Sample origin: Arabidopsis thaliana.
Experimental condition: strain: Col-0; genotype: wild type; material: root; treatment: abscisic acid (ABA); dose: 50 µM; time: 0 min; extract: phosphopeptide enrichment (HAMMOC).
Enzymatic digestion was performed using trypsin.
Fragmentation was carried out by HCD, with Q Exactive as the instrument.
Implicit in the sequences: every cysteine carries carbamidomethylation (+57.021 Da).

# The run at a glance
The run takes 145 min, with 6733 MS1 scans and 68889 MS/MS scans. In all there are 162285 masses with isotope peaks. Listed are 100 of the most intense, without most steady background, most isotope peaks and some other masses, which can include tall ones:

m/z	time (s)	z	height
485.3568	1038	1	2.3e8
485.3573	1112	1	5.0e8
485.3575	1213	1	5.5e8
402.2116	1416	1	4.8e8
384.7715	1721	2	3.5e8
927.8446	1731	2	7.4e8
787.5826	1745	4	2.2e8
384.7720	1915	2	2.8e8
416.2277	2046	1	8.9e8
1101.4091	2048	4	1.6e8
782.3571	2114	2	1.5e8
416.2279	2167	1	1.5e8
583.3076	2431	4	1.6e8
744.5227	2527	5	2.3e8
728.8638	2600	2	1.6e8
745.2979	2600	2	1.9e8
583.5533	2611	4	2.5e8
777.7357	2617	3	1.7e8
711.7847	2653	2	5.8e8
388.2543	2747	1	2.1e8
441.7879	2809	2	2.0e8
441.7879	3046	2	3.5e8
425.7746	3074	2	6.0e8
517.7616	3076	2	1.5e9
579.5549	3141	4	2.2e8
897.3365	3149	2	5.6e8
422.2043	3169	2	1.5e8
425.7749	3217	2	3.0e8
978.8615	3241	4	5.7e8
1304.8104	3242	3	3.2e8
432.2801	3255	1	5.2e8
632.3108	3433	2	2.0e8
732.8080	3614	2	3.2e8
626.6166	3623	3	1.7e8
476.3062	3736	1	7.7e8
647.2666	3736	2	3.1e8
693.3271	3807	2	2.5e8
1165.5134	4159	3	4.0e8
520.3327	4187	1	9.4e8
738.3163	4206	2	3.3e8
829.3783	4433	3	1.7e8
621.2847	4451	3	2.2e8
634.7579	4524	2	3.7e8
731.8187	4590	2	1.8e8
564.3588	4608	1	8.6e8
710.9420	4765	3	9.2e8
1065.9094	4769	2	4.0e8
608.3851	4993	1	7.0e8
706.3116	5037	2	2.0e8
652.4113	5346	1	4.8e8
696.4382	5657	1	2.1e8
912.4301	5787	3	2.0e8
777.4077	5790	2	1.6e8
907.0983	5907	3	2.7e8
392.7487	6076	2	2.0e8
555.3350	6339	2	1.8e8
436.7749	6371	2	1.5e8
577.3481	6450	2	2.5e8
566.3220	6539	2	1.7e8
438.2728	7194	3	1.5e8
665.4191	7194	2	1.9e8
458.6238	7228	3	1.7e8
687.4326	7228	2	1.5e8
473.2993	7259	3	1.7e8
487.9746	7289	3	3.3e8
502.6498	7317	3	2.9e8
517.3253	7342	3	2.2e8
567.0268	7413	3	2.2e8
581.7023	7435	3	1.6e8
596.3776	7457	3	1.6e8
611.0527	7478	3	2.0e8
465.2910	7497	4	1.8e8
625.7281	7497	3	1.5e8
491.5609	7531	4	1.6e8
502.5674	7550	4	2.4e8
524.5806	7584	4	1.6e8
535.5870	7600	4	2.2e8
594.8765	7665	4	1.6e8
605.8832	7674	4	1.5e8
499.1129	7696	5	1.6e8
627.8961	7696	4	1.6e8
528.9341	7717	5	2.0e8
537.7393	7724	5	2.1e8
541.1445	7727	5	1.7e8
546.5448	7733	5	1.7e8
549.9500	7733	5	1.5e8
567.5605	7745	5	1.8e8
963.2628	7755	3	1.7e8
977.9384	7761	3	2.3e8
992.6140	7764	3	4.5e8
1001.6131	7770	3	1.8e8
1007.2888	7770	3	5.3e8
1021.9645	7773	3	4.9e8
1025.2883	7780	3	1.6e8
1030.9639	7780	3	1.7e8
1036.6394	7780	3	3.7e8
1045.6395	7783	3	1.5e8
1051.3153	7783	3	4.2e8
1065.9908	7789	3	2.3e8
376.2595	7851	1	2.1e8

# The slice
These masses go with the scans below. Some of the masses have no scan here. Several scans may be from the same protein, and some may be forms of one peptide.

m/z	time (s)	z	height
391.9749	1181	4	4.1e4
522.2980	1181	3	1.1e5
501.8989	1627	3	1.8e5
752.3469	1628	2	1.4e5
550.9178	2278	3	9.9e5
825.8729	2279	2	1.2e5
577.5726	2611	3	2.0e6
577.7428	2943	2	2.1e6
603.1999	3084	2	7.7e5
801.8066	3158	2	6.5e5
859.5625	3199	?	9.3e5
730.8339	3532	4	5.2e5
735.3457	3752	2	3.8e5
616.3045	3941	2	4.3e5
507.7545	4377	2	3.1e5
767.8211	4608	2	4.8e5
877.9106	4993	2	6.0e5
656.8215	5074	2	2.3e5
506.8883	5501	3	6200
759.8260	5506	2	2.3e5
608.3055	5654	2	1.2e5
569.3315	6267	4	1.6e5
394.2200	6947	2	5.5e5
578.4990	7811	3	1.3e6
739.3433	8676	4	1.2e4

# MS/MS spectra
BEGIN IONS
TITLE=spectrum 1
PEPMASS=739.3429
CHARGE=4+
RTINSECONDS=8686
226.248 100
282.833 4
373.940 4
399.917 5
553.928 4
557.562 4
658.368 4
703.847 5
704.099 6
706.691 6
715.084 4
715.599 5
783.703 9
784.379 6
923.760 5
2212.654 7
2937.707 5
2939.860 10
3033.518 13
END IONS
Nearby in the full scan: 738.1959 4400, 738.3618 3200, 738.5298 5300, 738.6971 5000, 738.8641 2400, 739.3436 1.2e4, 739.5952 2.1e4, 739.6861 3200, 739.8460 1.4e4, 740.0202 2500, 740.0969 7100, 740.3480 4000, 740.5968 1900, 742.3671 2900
Fragment assignments: nothing assigned
Possible identities: no reliable match

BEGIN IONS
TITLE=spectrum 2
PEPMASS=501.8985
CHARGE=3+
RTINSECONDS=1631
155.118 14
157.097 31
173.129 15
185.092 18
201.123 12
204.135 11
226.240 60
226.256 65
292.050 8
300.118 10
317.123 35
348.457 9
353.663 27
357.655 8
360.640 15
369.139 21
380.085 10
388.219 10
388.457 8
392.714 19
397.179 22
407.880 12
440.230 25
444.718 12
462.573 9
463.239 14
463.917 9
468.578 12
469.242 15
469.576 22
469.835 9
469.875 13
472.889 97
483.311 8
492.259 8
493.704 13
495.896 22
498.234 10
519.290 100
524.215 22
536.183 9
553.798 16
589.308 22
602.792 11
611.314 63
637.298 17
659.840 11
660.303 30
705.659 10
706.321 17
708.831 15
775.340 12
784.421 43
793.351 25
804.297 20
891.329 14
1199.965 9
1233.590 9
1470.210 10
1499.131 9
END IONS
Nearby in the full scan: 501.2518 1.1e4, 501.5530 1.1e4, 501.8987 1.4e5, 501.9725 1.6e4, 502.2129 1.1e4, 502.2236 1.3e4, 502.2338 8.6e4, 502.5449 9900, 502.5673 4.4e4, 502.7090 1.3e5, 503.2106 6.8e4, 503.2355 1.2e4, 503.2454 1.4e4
Fragment assignments: 204.135 -> y2, 388.219 -> y4, 784.421 -> y8, 392.714 -> y8++, 519.290 -> y10++, 602.792 -> y11++, 660.303 -> y12++, 708.831 -> y13++, 472.889 -> y13+++, 185.092 -> b2, 300.118 -> b3, 360.640 -> b6++, 553.798 -> y11-H3PO4++, 611.314 -> y12-H3PO4++, 659.840 -> y13-H3PO4++, 369.139 -> b4-H3PO4, 157.097 -> a2, 469.242 -> prec-H3PO4+++, 495.896 -> prec-H2O+++, 380.085 -> int. PDS(ph), 469.576 -> prec-H3PO4+++ isotope
Possible identities:
#1 SPDS(ph)PRPPTTPSGK | confident, 99%
From: VQ motif-containing protein 19 (VQ19, Q9LDZ1)

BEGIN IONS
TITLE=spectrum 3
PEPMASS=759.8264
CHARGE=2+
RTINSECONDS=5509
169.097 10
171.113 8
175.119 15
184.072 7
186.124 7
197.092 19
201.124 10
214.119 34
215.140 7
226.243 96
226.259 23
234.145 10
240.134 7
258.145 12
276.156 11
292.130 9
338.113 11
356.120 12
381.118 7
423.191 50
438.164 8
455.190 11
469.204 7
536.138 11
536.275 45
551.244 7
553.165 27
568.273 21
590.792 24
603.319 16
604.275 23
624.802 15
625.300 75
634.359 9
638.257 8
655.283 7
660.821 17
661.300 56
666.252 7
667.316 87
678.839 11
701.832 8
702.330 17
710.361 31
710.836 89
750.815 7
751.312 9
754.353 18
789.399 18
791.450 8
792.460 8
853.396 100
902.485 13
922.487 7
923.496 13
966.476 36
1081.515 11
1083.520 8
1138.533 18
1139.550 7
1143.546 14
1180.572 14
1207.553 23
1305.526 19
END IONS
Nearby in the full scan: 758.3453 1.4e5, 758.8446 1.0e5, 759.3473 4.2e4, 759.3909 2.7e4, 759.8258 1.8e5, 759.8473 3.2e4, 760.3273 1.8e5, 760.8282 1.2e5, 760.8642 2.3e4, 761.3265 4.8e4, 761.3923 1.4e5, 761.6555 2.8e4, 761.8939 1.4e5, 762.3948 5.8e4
Fragment assignments: 276.156 -> y2, 423.191 -> y3, 536.275 -> y4, 667.316 -> y5, 853.396 -> y6, 966.476 -> y7, 1081.515 -> y8, 1138.533 -> y9, 1305.526 -> y10, 214.119 -> b2, 381.118 -> b3, 553.165 -> b5, 666.252 -> b6, 258.145 -> y2-H2O, 603.319 -> y5-CH4SO, 789.399 -> y6-CH4SO, 902.485 -> y7-CH4SO, 1207.553 -> y10-H3PO4, 604.275 -> y10-H3PO4++, 661.300 -> y11-H3PO4++, 197.092 -> b2-NH3, 455.190 -> b5-H3PO4, 536.138 -> b5-NH3, 568.273 -> b6-H3PO4, 754.353 -> b7-H3PO4, 186.124 -> a2, 638.257 -> a6, 710.836 -> prec-H3PO4++, 750.815 -> prec-H2O++, 751.312 -> prec-NH3++
Possible identities:
#1 VNS(ph)GDLWMLM(ox)EK | confident, 99%
From: RING/U-box superfamily protein (At3g47160, F4JAD0)

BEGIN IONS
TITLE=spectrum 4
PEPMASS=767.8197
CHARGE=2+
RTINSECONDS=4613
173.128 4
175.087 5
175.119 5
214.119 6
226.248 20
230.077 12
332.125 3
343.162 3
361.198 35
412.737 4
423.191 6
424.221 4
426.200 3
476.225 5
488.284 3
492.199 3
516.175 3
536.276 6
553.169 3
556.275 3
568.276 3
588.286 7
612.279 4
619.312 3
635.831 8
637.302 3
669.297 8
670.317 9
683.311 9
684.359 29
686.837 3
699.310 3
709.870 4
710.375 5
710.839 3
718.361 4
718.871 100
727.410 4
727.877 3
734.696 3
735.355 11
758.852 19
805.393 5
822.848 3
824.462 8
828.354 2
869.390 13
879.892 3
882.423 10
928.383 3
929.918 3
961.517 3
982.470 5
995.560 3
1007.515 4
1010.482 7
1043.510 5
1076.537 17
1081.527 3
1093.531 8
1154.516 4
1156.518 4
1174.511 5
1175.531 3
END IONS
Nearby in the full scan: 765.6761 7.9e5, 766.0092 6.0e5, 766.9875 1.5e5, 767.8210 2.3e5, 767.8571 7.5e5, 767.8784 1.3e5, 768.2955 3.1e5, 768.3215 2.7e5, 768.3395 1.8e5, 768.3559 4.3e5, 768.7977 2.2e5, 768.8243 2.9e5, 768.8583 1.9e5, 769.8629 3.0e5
Compared with scan 3, this peptide measures about 15.99 Da heavier. Shared peaks include scan 3's b2, b5, y3 and y4. Moved by the same mass: that scan's y5 to 683.311, y6 to 869.390, y7 to 982.470, y9 to 1154.516.
Fragment assignments: 423.191 -> y3, 536.276 -> y4, 683.311 -> y5, 869.390 -> y6, 982.470 -> y7, 1154.516 -> y9, 214.119 -> b2, 553.169 -> b5, 619.312 -> y5-CH4SO, 805.393 -> y6-CH4SO, 612.279 -> y10-H3PO4++, 669.297 -> y11-H3PO4++, 568.276 -> b6-H3PO4
Possible identities:
#1 VNS(ph)GDLWM(ox)LM(ox)EK | probable, 90%
From: RING/U-box superfamily protein (At3g47160, F4JAD0)

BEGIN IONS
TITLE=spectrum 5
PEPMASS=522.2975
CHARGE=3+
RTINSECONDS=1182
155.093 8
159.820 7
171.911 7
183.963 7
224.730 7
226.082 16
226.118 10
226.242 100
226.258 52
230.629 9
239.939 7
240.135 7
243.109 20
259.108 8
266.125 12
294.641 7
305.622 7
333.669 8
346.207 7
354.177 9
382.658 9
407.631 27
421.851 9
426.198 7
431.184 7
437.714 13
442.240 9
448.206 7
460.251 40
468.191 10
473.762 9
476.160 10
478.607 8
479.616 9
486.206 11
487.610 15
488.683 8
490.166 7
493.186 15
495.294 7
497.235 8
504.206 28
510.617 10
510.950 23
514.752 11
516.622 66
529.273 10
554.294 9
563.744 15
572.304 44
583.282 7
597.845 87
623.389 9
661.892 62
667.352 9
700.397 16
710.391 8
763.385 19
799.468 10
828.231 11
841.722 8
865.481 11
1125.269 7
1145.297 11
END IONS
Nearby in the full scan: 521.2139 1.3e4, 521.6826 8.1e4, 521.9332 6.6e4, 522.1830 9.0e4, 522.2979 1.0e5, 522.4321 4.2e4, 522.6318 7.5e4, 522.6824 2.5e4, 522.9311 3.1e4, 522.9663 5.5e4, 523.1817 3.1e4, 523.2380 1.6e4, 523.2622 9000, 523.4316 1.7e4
Fragment assignments: 346.207 -> y3, 572.304 -> y5, 700.397 -> y6, 799.468 -> y7, 597.845 -> y11++, 661.892 -> y12++, 243.109 -> b2, 667.352 -> b6, 865.481 -> b8, 554.294 -> y5-H2O, 226.082 -> b2-NH3, 354.177 -> b3-NH3, 226.118 -> b4-NH3++, 516.622 -> prec-NH3+++, 426.198 -> int. PEAQ, 495.294 -> int. PQAVV, 623.389 -> int. PQAVVK
Possible identities:
#1 NQKPQAVVKPEAQK | confident, 99%
From: PTI1-like tyrosine-protein kinase 2 (PTI12, O49339)

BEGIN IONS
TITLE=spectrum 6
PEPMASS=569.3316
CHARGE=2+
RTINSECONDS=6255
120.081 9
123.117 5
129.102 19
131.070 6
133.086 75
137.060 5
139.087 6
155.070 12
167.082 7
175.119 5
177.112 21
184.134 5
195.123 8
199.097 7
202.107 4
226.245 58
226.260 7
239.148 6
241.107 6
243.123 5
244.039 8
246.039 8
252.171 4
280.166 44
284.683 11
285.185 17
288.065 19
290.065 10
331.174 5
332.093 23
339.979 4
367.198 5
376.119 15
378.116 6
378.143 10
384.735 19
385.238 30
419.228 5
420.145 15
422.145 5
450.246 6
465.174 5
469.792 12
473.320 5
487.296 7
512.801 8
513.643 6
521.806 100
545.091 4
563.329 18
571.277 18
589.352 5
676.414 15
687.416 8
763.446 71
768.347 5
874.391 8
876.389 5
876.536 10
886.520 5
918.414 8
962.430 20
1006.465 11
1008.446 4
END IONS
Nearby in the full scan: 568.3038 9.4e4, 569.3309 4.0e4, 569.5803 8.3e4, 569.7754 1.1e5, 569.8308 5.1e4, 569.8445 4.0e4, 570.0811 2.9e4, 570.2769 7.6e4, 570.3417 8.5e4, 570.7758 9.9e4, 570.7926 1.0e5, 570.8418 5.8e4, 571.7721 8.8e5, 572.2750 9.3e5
Fragment assignments: nothing assigned
Possible identities: none found

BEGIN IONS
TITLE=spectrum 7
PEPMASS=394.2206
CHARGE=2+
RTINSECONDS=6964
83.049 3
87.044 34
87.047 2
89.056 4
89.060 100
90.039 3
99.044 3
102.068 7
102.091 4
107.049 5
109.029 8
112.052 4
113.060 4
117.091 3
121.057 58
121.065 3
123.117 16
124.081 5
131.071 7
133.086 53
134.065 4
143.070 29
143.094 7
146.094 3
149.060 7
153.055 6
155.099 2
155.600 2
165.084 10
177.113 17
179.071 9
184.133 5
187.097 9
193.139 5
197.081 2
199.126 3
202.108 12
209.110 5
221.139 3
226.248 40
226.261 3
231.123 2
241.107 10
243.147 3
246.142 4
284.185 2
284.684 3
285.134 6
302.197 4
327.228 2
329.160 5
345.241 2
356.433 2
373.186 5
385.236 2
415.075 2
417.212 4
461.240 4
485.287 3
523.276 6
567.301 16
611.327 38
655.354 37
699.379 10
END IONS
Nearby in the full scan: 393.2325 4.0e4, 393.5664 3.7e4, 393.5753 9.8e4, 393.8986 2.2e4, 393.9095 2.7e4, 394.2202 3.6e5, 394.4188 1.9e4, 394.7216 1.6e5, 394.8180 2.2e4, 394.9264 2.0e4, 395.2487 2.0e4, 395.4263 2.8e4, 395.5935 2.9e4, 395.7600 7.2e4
Fragment assignments: nothing assigned
Possible identities: no reliable match

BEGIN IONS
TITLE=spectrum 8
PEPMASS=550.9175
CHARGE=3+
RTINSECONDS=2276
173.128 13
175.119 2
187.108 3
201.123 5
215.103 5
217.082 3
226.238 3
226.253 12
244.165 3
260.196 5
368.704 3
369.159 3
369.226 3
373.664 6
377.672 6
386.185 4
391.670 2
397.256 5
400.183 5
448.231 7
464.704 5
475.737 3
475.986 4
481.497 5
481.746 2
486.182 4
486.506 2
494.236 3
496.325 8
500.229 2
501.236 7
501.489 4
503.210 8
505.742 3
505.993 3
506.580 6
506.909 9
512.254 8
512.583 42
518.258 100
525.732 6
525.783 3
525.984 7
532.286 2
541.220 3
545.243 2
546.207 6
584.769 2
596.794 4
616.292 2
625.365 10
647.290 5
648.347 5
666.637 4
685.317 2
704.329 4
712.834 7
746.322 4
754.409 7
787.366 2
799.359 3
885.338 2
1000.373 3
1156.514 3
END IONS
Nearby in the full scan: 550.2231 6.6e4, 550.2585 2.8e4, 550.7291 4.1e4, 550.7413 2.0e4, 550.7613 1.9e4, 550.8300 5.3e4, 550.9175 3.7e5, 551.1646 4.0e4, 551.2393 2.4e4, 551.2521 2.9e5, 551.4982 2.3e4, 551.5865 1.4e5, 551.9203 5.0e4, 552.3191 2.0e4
Fragment assignments: 260.196 -> y2, 397.256 -> y3, 496.325 -> y4, 625.365 -> y5, 754.409 -> y6, 503.210 -> b5, 616.292 -> b6, 368.704 -> y6-H2O++, 525.783 -> y9-H3PO4++, 712.834 -> y13-H3PO4++, 486.182 -> b5-NH3, 685.317 -> b7-H3PO4, 799.359 -> b8-H3PO4, 400.183 -> b8-H3PO4++, 464.704 -> b9-H3PO4++, 1156.514 -> b11-H3PO4, 647.290 -> b12-H3PO4++, 518.258 -> prec-H3PO4+++, 545.243 -> prec-NH3+++
Possible identities:
#1 KGDSDLS(ph)NEEVHLK | confident, 99%
From: PTI1-like tyrosine-protein kinase 2 (PTI12, O49339)

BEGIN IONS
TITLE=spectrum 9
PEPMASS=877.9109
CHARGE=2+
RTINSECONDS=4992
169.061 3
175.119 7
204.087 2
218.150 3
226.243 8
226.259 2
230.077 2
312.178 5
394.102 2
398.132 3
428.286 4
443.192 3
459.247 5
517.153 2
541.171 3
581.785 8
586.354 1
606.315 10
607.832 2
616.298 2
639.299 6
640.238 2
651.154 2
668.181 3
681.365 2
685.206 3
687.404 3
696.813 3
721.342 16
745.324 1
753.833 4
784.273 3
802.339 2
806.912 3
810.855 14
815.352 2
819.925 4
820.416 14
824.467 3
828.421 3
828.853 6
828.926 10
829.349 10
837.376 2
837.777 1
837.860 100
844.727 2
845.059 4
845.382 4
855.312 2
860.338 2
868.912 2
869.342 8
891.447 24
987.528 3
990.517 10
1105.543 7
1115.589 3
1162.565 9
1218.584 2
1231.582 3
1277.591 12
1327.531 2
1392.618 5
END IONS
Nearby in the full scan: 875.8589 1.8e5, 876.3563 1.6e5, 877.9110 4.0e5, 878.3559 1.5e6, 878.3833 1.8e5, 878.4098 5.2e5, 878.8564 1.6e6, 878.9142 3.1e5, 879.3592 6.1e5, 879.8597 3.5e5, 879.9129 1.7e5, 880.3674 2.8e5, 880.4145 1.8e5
Fragment assignments: 218.150 -> y2, 428.286 -> y4, 586.354 -> y6, 687.404 -> y7, 824.467 -> y8, 987.528 -> y9, 1115.589 -> y10, 607.832 -> y11++, 681.365 -> y12++, 394.102 -> b3, 541.171 -> b4, 640.238 -> b5, 1327.531 -> b11, 443.192 -> b4-H3PO4, 828.926 -> prec-H3PO4++, 868.912 -> prec-H2O++
Possible identities:
#1 (pyro)-QTT(ph)FVQYHTSAPLAK | possible, 50%
#2 (pyro)-QT(ph)TFVQYHTSAPLAK | possible, 40%
From: MLO-like protein 11 (MLO11, Q9FI00)

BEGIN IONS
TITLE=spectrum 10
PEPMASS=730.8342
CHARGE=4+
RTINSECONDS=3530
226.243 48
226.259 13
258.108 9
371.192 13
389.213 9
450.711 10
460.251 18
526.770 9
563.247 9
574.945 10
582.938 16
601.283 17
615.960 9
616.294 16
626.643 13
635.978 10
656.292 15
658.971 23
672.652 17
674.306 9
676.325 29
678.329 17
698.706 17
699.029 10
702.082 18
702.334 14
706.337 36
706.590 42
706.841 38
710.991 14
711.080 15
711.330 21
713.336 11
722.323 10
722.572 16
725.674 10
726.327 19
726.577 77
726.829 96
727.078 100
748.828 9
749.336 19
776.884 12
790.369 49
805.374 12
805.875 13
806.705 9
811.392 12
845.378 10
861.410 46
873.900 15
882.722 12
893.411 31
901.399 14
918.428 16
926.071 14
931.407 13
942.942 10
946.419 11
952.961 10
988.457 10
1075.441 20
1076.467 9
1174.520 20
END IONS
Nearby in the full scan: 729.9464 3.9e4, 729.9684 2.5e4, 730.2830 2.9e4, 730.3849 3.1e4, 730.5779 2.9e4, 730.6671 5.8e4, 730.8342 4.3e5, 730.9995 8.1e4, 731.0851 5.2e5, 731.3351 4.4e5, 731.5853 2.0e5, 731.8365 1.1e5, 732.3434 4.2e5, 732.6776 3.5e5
Fragment assignments: 389.213 -> y3, 460.251 -> y4, 676.325 -> y6, 790.369 -> y7, 918.428 -> y8, 601.283 -> y10++, 748.828 -> y12++, 805.374 -> y13++, 873.900 -> y14++, 582.938 -> y14+++, 615.960 -> y15+++, 658.971 -> y16+++, 806.705 -> y20+++, 931.407 -> y24+++, 616.294 -> b6, 946.419 -> b9, 1075.441 -> b10, 1174.520 -> b11, 656.292 -> b12++, 776.884 -> b14++, 710.991 -> b18+++, 882.722 -> b23+++, 901.399 -> y8-NH3, 450.711 -> y8-H2O++, 811.392 -> b15-H3PO4++, 952.961 -> b17-H3PO4++, 706.337 -> prec-H3PO4++++, 726.327 -> prec-H2O++++, 726.577 -> prec-NH3++++, 706.590 -> prec-H3PO4++++ isotope, 706.841 -> prec-H3PO4++++ 2nd isotope, 711.330 -> b18+++ isotope, 726.829 -> prec-NH3++++ isotope, 727.078 -> prec-NH3++++ 2nd isotope, 805.875 -> y13++ isotope
Possible identities:
#1 KGDSDLSNEEVHLKS(ph)PWQNSEANQK | confident, 99%
From: PTI1-like tyrosine-protein kinase 2 (PTI12, O49339)

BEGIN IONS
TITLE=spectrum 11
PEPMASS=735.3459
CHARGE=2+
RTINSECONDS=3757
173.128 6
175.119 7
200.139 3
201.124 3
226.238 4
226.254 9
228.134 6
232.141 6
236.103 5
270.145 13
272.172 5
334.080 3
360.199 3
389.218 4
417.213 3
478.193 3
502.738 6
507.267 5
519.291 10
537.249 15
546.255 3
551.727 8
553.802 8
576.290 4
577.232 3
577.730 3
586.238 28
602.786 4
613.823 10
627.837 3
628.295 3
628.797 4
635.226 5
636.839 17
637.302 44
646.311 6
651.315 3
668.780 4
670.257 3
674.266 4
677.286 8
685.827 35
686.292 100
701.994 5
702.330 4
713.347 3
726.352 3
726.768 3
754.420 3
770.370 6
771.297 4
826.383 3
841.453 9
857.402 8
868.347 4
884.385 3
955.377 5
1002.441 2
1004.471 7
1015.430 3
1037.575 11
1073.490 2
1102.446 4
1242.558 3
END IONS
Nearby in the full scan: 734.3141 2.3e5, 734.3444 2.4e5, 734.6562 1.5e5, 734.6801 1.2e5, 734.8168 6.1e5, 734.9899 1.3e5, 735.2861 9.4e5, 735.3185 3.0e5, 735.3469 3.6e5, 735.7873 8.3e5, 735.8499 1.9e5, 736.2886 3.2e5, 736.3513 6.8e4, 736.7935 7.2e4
Fragment assignments: 175.119 -> y1, 272.172 -> y2, 670.257 -> y6, 771.297 -> y7, 884.385 -> y8, 1015.430 -> y9, 1242.558 -> y11, 228.134 -> b2, 200.139 -> a2
Possible identities:
#1 QVVQMLTGSSS(ph)PR | possible, 60%
#2 QVVQMLTGSS(ph)SPR | unlikely, 15%
#3 QVVQMLTGS(ph)SSPR | unlikely, 15%
From: VQ motif-containing protein 19 (VQ19, Q9LDZ1)

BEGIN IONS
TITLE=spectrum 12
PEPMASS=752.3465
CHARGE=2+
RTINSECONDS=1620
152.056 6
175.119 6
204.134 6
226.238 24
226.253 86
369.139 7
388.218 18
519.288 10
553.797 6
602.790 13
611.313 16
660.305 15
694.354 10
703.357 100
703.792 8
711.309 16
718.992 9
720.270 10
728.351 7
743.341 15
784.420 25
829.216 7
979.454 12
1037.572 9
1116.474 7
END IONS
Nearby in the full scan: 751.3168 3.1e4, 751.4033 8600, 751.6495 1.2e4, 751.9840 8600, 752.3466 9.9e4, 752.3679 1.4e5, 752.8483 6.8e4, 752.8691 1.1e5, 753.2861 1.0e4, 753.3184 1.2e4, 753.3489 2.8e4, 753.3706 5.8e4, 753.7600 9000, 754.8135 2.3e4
Same neutral mass as scan 2, at another charge and at about the same time. Recurring here: scan 2's y2, y4, y8, y10++, y11++ and y12++.
Fragment assignments: 204.134 -> y2, 388.218 -> y4, 784.420 -> y8, 1037.572 -> y10, 519.288 -> y10++, 602.790 -> y11++, 660.305 -> y12++, 720.270 -> b6, 1116.474 -> b10, 553.797 -> y11-H3PO4++, 611.313 -> y12-H3PO4++, 369.139 -> b4-H3PO4, 703.357 -> prec-H3PO4++, 743.341 -> prec-H2O++
Possible identities:
#1 SPDS(ph)PRPPTTPSGK | probable, 90%
From: VQ motif-containing protein 19 (VQ19, Q9LDZ1)

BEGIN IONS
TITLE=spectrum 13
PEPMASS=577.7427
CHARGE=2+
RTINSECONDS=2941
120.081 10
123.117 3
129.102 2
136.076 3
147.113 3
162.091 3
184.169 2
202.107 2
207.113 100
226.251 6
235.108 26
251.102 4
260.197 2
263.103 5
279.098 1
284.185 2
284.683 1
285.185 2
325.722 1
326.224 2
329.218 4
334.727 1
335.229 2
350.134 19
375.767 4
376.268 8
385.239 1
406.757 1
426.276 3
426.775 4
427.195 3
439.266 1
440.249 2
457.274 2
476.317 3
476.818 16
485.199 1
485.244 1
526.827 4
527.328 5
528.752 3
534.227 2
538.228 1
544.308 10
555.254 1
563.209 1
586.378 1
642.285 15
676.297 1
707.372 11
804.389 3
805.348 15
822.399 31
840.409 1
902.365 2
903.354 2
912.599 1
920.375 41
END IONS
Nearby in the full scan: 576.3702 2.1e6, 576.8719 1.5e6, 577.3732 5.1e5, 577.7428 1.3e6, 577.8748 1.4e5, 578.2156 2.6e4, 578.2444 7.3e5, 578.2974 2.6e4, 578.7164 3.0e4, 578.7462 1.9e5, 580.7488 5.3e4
Fragment assignments: 147.113 -> y1, 260.197 -> y2, 427.195 -> y3, 555.254 -> y4, 642.285 -> y5, 805.348 -> y6, 920.375 -> y7, 534.227 -> y8++, 235.108 -> b2, 350.134 -> b3, 129.102 -> y1-H2O, 329.218 -> y3-H3PO4, 457.274 -> y4-H3PO4, 538.228 -> y4-NH3, 544.308 -> y5-H3PO4, 707.372 -> y6-H3PO4, 822.399 -> y7-H3PO4, 902.365 -> y7-H2O, 903.354 -> y7-NH3, 207.113 -> a2, 528.752 -> prec-H3PO4++, 251.102 -> int. YS, 263.103 -> int. FD, 279.098 -> int. DY, 120.081 -> Imm-F, 136.076 -> Imm-Y
Possible identities:
#1 SFDYSQS(ph)LK | confident, 99%
From: Phytochrome D (PHYD, P42497) (or a close relative)

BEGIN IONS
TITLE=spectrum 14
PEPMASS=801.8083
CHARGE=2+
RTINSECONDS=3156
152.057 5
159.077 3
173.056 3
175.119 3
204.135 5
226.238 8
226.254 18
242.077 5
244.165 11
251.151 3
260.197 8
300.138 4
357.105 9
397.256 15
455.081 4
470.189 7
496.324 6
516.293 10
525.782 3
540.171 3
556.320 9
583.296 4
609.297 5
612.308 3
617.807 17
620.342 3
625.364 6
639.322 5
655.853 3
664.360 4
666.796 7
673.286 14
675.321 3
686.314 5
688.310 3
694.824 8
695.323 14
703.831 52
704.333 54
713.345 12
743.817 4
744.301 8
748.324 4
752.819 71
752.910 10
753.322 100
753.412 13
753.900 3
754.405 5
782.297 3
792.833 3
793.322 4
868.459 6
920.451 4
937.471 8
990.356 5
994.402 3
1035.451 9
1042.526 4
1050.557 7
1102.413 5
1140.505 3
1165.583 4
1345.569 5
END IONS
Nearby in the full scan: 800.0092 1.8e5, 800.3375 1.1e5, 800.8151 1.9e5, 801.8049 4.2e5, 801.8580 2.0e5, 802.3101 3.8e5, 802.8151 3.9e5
Relative to scan 8, this peptide measures about 48.13 Da lighter. The peaks in common include scan 8's y2, y3, y4, y5 and y6. Shifted by that mass: that scan's b5 to 455.081 (b4 here).
Fragment assignments: 260.197 -> y2, 397.256 -> y3, 496.324 -> y4, 625.364 -> y5, 754.405 -> y6, 868.459 -> y7, 1035.451 -> y8, 173.056 -> b2, 455.081 -> b4, 937.471 -> y8-H3PO4, 1050.557 -> y9-H3PO4, 525.782 -> y9-H3PO4++, 1165.583 -> y10-H3PO4, 583.296 -> y10-H3PO4++, 666.796 -> y11-H3PO4++, 242.077 -> b3-H3PO4, 357.105 -> b4-H3PO4, 470.189 -> b5-H3PO4, 752.819 -> prec-H3PO4++, 753.322 -> prec-H3PO4++ isotope
Possible identities:
#1 GDS(ph)DLS(ph)NEEVHLK | confident, 99%
From: PTI1-like tyrosine-protein kinase 2 (PTI12, O49339)

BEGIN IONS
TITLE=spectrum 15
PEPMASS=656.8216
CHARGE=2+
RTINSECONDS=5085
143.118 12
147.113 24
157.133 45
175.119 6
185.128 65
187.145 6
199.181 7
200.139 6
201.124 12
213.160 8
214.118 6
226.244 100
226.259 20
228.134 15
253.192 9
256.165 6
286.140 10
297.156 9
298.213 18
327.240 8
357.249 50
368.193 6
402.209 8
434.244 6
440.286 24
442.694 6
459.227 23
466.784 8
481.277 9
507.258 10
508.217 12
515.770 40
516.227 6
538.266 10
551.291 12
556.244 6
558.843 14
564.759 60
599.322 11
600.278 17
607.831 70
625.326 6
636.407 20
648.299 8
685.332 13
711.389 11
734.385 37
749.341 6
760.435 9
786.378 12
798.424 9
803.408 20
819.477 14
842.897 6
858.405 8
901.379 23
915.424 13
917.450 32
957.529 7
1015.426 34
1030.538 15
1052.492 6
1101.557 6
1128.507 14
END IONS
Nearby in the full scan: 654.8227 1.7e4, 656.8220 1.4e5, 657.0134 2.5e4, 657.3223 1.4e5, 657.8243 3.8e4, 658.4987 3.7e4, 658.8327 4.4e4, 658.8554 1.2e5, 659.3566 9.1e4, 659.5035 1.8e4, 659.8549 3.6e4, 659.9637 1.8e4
Fragment assignments: 147.113 -> y1, 357.249 -> y3, 538.266 -> y4, 734.385 -> y6, 901.379 -> y7, 1015.426 -> y8, 508.217 -> y8++, 1128.507 -> y9, 564.759 -> y9++, 600.278 -> y10++, 185.128 -> b2, 298.213 -> b3, 440.286 -> y4-H3PO4, 636.407 -> y6-H3PO4, 803.408 -> y7-H3PO4, 402.209 -> y7-H3PO4++, 917.450 -> y8-H3PO4, 459.227 -> y8-H3PO4++, 1030.538 -> y9-H3PO4, 515.770 -> y9-H3PO4++, 556.244 -> y9-NH3++, 551.291 -> y10-H3PO4++, 481.277 -> b5-H3PO4, 858.405 -> b8-H3PO4, 157.133 -> a2, 607.831 -> prec-H3PO4++, 648.299 -> prec-NH3++, 200.139 -> int. LN-CO, 228.134 -> int. LN
Possible identities:
#1 LALNS(ph)PVT(ph)PLK | confident, 99%
From: VQ motif-containing protein 19 (VQ19, Q9LDZ1)

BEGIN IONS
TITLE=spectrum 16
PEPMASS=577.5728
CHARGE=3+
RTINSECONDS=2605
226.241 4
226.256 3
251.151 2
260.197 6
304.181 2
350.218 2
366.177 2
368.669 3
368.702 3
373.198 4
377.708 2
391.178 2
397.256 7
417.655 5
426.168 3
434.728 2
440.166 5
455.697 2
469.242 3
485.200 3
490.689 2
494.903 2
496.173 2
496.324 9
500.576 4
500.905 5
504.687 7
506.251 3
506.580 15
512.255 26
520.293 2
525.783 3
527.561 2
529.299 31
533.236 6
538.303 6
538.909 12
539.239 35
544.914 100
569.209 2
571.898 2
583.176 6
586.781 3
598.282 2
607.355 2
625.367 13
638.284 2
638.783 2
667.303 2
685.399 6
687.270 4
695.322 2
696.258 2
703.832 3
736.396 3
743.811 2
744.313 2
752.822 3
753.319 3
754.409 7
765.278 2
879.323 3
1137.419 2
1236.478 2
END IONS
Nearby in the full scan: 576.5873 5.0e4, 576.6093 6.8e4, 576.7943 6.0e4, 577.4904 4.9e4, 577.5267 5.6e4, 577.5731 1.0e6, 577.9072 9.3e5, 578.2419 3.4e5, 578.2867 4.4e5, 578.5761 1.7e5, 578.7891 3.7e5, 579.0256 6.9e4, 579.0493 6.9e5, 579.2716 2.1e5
Compared with scan 8, this peptide measures about 79.97 Da heavier. Shared peaks include that scan's y2, y3, y4, y5 and y6. Moved by the same mass: that scan's b5 to 583.176, b6 to 696.258.
Fragment assignments: 260.197 -> y2, 397.256 -> y3, 496.324 -> y4, 625.367 -> y5, 754.409 -> y6, 377.708 -> y6++, 434.728 -> y7++, 583.176 -> b5, 696.258 -> b6, 607.355 -> y5-H2O, 304.181 -> y5-H2O++, 736.396 -> y6-H2O, 368.702 -> y6-H2O++, 469.242 -> y8-H3PO4++, 525.783 -> y9-H3PO4++, 752.822 -> y13-H3PO4++, 485.200 -> b5-H3PO4, 598.282 -> b6-H3PO4, 765.278 -> b7-H3PO4, 879.323 -> b8-H3PO4, 440.166 -> b8-H3PO4++, 504.687 -> b9-H3PO4++, 1137.419 -> b10-H3PO4, 569.209 -> b10-H3PO4++, 1236.478 -> b11-H3PO4, 687.270 -> b12-H3PO4++, 743.811 -> b13-H3PO4++, 544.914 -> prec-H3PO4+++, 571.898 -> prec-NH3+++, 251.151 -> int. HL, 350.218 -> int. VHL, 366.177 -> int. EVH, 744.313 -> b13-H3PO4++ isotope, 753.319 -> y13-H3PO4++ isotope
Possible identities:
#1 KGDS(ph)DLS(ph)NEEVHLK | confident, 99%
From: PTI1-like tyrosine-protein kinase 2 (PTI12, O49339)

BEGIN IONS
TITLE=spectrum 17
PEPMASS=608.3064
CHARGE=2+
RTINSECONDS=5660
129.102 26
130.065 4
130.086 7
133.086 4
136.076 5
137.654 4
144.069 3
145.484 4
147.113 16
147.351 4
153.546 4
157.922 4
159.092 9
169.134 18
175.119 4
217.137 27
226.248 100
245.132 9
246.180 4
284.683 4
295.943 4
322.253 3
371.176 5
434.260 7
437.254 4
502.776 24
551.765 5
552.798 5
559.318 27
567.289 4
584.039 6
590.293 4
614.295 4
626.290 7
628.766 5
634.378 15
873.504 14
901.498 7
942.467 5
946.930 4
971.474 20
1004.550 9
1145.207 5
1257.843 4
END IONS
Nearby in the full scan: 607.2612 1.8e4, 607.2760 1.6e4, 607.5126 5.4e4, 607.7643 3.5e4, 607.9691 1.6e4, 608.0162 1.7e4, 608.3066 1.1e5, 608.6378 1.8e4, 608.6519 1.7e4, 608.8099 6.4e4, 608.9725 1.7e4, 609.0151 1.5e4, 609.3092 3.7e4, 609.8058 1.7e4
Fragment assignments: 147.113 -> y1, 246.180 -> y2, 434.260 -> y4, 634.378 -> y6, 971.474 -> y9, 551.765 -> y10++, 245.132 -> b2, 129.102 -> y1-H2O, 130.086 -> y1-NH3, 873.504 -> y9-H3PO4, 437.254 -> y9-H3PO4++, 1004.550 -> y10-H3PO4, 502.776 -> y10-H3PO4++, 371.176 -> b4-H3PO4, 217.137 -> a2, 559.318 -> prec-H3PO4++
Possible identities:
#1 LMS(ph)GLSISTVK | confident, 99%
From: PLATZ transcription factor family protein (At1g76590, A0A178WMM6)

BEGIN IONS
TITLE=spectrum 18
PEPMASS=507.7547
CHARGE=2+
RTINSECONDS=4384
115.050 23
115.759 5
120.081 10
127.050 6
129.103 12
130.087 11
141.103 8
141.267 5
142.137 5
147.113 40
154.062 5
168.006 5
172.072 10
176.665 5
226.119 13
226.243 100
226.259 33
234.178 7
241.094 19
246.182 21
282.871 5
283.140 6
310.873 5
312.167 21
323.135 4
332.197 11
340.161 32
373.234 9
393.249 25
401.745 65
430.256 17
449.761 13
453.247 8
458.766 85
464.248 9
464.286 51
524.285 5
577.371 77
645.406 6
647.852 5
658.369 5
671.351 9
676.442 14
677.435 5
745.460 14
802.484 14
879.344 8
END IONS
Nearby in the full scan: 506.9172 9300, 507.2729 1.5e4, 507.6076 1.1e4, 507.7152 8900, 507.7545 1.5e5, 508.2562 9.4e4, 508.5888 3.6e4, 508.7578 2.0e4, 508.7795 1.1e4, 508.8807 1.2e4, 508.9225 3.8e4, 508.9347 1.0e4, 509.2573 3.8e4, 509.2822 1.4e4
Fragment assignments: 147.113 -> y1, 246.182 -> y2, 393.249 -> y3, 464.286 -> y4, 577.371 -> y5, 676.442 -> y6, 115.050 -> b2, 172.072 -> b3, 129.103 -> y1-H2O, 130.087 -> y1-NH3, 745.460 -> y7-H3PO4, 373.234 -> y7-H3PO4++, 802.484 -> y8-H3PO4, 401.745 -> y8-H3PO4++, 430.256 -> y9-H3PO4++, 154.062 -> b3-H2O, 241.094 -> b4-H3PO4, 340.161 -> b5-H3PO4, 453.247 -> b6-H3PO4, 524.285 -> b7-H3PO4, 671.351 -> b8-H3PO4, 458.766 -> prec-H3PO4++, 332.197 -> int. IAF, 120.081 -> Imm-F
Possible identities:
#1 GGGS(ph)VIAFVK | confident, 99%
From: Lactoylglutathione lyase GLX1 (GLX1, O65398)

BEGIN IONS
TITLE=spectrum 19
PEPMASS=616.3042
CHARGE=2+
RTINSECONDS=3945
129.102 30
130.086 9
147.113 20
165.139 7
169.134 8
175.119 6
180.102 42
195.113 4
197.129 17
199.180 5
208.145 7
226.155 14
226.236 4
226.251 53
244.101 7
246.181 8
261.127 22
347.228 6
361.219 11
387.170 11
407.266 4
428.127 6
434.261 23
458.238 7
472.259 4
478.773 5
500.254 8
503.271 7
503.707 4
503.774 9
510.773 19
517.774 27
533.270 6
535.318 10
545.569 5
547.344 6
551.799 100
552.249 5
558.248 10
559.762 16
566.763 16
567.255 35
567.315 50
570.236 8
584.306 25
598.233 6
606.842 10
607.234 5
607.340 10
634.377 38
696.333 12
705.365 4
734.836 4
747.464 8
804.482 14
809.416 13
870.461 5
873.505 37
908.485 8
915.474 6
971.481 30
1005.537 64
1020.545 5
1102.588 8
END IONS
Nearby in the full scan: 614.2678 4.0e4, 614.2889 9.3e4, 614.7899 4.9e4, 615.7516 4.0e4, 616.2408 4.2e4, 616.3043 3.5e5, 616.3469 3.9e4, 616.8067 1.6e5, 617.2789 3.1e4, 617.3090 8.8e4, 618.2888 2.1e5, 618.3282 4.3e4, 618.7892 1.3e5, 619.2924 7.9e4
Relative to scan 17, the neutral mass is about 16.00 Da heavier. The peaks in common include scan 17's y1, y2, y4, y6 and y9. Moved by the same mass, divided by the ion's charge: that scan's b2 to 261.127, y10++ to 559.762.
Fragment assignments: 147.113 -> y1, 246.181 -> y2, 347.228 -> y3, 434.261 -> y4, 547.344 -> y5, 634.377 -> y6, 747.464 -> y7, 804.482 -> y8, 971.481 -> y9, 559.762 -> y10++, 261.127 -> b2, 428.127 -> b3, 598.233 -> b5, 129.102 -> y1-H2O, 130.086 -> y1-NH3, 873.505 -> y9-H3PO4, 1020.545 -> y10-H3PO4, 510.773 -> y10-H3PO4++, 197.129 -> b2-CH4SO, 387.170 -> b4-H3PO4, 500.254 -> b5-H3PO4, 570.236 -> a5, 567.315 -> prec-H3PO4++, 584.306 -> prec-CH4SO++
Possible identities:
#1 LM(ox)S(ph)GLSISTVK | confident, 99%
From: PLATZ transcription factor family protein (At1g76590, A0A178WMM6)

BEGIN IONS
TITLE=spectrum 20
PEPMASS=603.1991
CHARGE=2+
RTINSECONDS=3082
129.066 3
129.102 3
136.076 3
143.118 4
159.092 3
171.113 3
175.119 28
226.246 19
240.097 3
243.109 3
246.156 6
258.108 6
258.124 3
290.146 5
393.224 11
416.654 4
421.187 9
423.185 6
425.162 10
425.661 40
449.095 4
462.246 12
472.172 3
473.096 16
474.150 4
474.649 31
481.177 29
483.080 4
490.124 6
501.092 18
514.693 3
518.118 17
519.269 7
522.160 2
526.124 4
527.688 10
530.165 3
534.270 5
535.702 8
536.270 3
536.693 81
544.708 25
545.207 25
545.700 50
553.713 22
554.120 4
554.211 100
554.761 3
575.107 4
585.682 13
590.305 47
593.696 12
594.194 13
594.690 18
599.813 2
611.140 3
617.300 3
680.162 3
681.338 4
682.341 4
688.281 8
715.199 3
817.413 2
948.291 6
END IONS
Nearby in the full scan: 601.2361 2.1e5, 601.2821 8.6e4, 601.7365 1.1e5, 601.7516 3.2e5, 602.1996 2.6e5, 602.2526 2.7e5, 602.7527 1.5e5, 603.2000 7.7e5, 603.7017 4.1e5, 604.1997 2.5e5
Fragment assignments: nothing assigned
Possible identities: not identified

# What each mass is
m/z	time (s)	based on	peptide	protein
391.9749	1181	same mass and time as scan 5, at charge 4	NQKPQAVVKPEAQK	PTI12
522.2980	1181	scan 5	NQKPQAVVKPEAQK	PTI12
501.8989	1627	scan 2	SPDS(ph)PRPPTTPSGK	VQ19
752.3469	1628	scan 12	SPDS(ph)PRPPTTPSGK	VQ19
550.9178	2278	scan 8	KGDSDLS(ph)NEEVHLK	PTI12
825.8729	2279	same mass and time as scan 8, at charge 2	KGDSDLS(ph)NEEVHLK	PTI12
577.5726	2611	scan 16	KGDS(ph)DLS(ph)NEEVHLK	PTI12
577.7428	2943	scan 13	SFDYSQS(ph)LK	PHYD (or a close relative)
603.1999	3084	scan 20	not assigned	-
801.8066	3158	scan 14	GDS(ph)DLS(ph)NEEVHLK	PTI12
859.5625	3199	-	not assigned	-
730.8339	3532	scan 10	KGDSDLSNEEVHLKS(ph)PWQNSEANQK	PTI12
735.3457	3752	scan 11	QVVQMLTGSSS(ph)PR (site uncertain)	VQ19
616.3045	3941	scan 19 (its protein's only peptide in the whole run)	LM(ox)S(ph)GLSISTVK	PLATZ transcription factor family protein (A0A178WMM6) (rests on one peptide)
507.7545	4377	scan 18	GGGS(ph)VIAFVK	GLX1
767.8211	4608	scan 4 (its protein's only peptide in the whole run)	VNS(ph)GDLWM(ox)LM(ox)EK	RING/U-box superfamily protein (F4JAD0) (rests on one peptide)
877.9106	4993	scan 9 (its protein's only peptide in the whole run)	(pyro)-QTT(ph)FVQYHTSAPLAK (site uncertain)	MLO11 (rests on one peptide)
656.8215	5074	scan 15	LALNS(ph)PVT(ph)PLK	VQ19
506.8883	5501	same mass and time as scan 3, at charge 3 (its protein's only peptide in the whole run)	VNS(ph)GDLWMLM(ox)EK	RING/U-box superfamily protein (F4JAD0) (rests on one peptide)
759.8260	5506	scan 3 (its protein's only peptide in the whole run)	VNS(ph)GDLWMLM(ox)EK	RING/U-box superfamily protein (F4JAD0) (rests on one peptide)
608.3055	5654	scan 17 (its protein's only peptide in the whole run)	LMS(ph)GLSISTVK	PLATZ transcription factor family protein (A0A178WMM6) (rests on one peptide)
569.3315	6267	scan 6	not assigned	-
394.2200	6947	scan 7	not assigned	-
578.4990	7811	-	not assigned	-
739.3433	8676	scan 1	not assigned	-

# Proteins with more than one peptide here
- Scans 2, 11, 12 and 15: 3 peptides of VQ motif-containing protein 19 (VQ19, Q9LDZ1). These scans cover residues 49-75 and 148-158 of its 219 residues.
- Scans 5, 8, 10, 14 and 16: 4 peptides of PTI1-like tyrosine-protein kinase 2 (PTI12, O49339). These scans cover residues 11-49 of its 366 residues.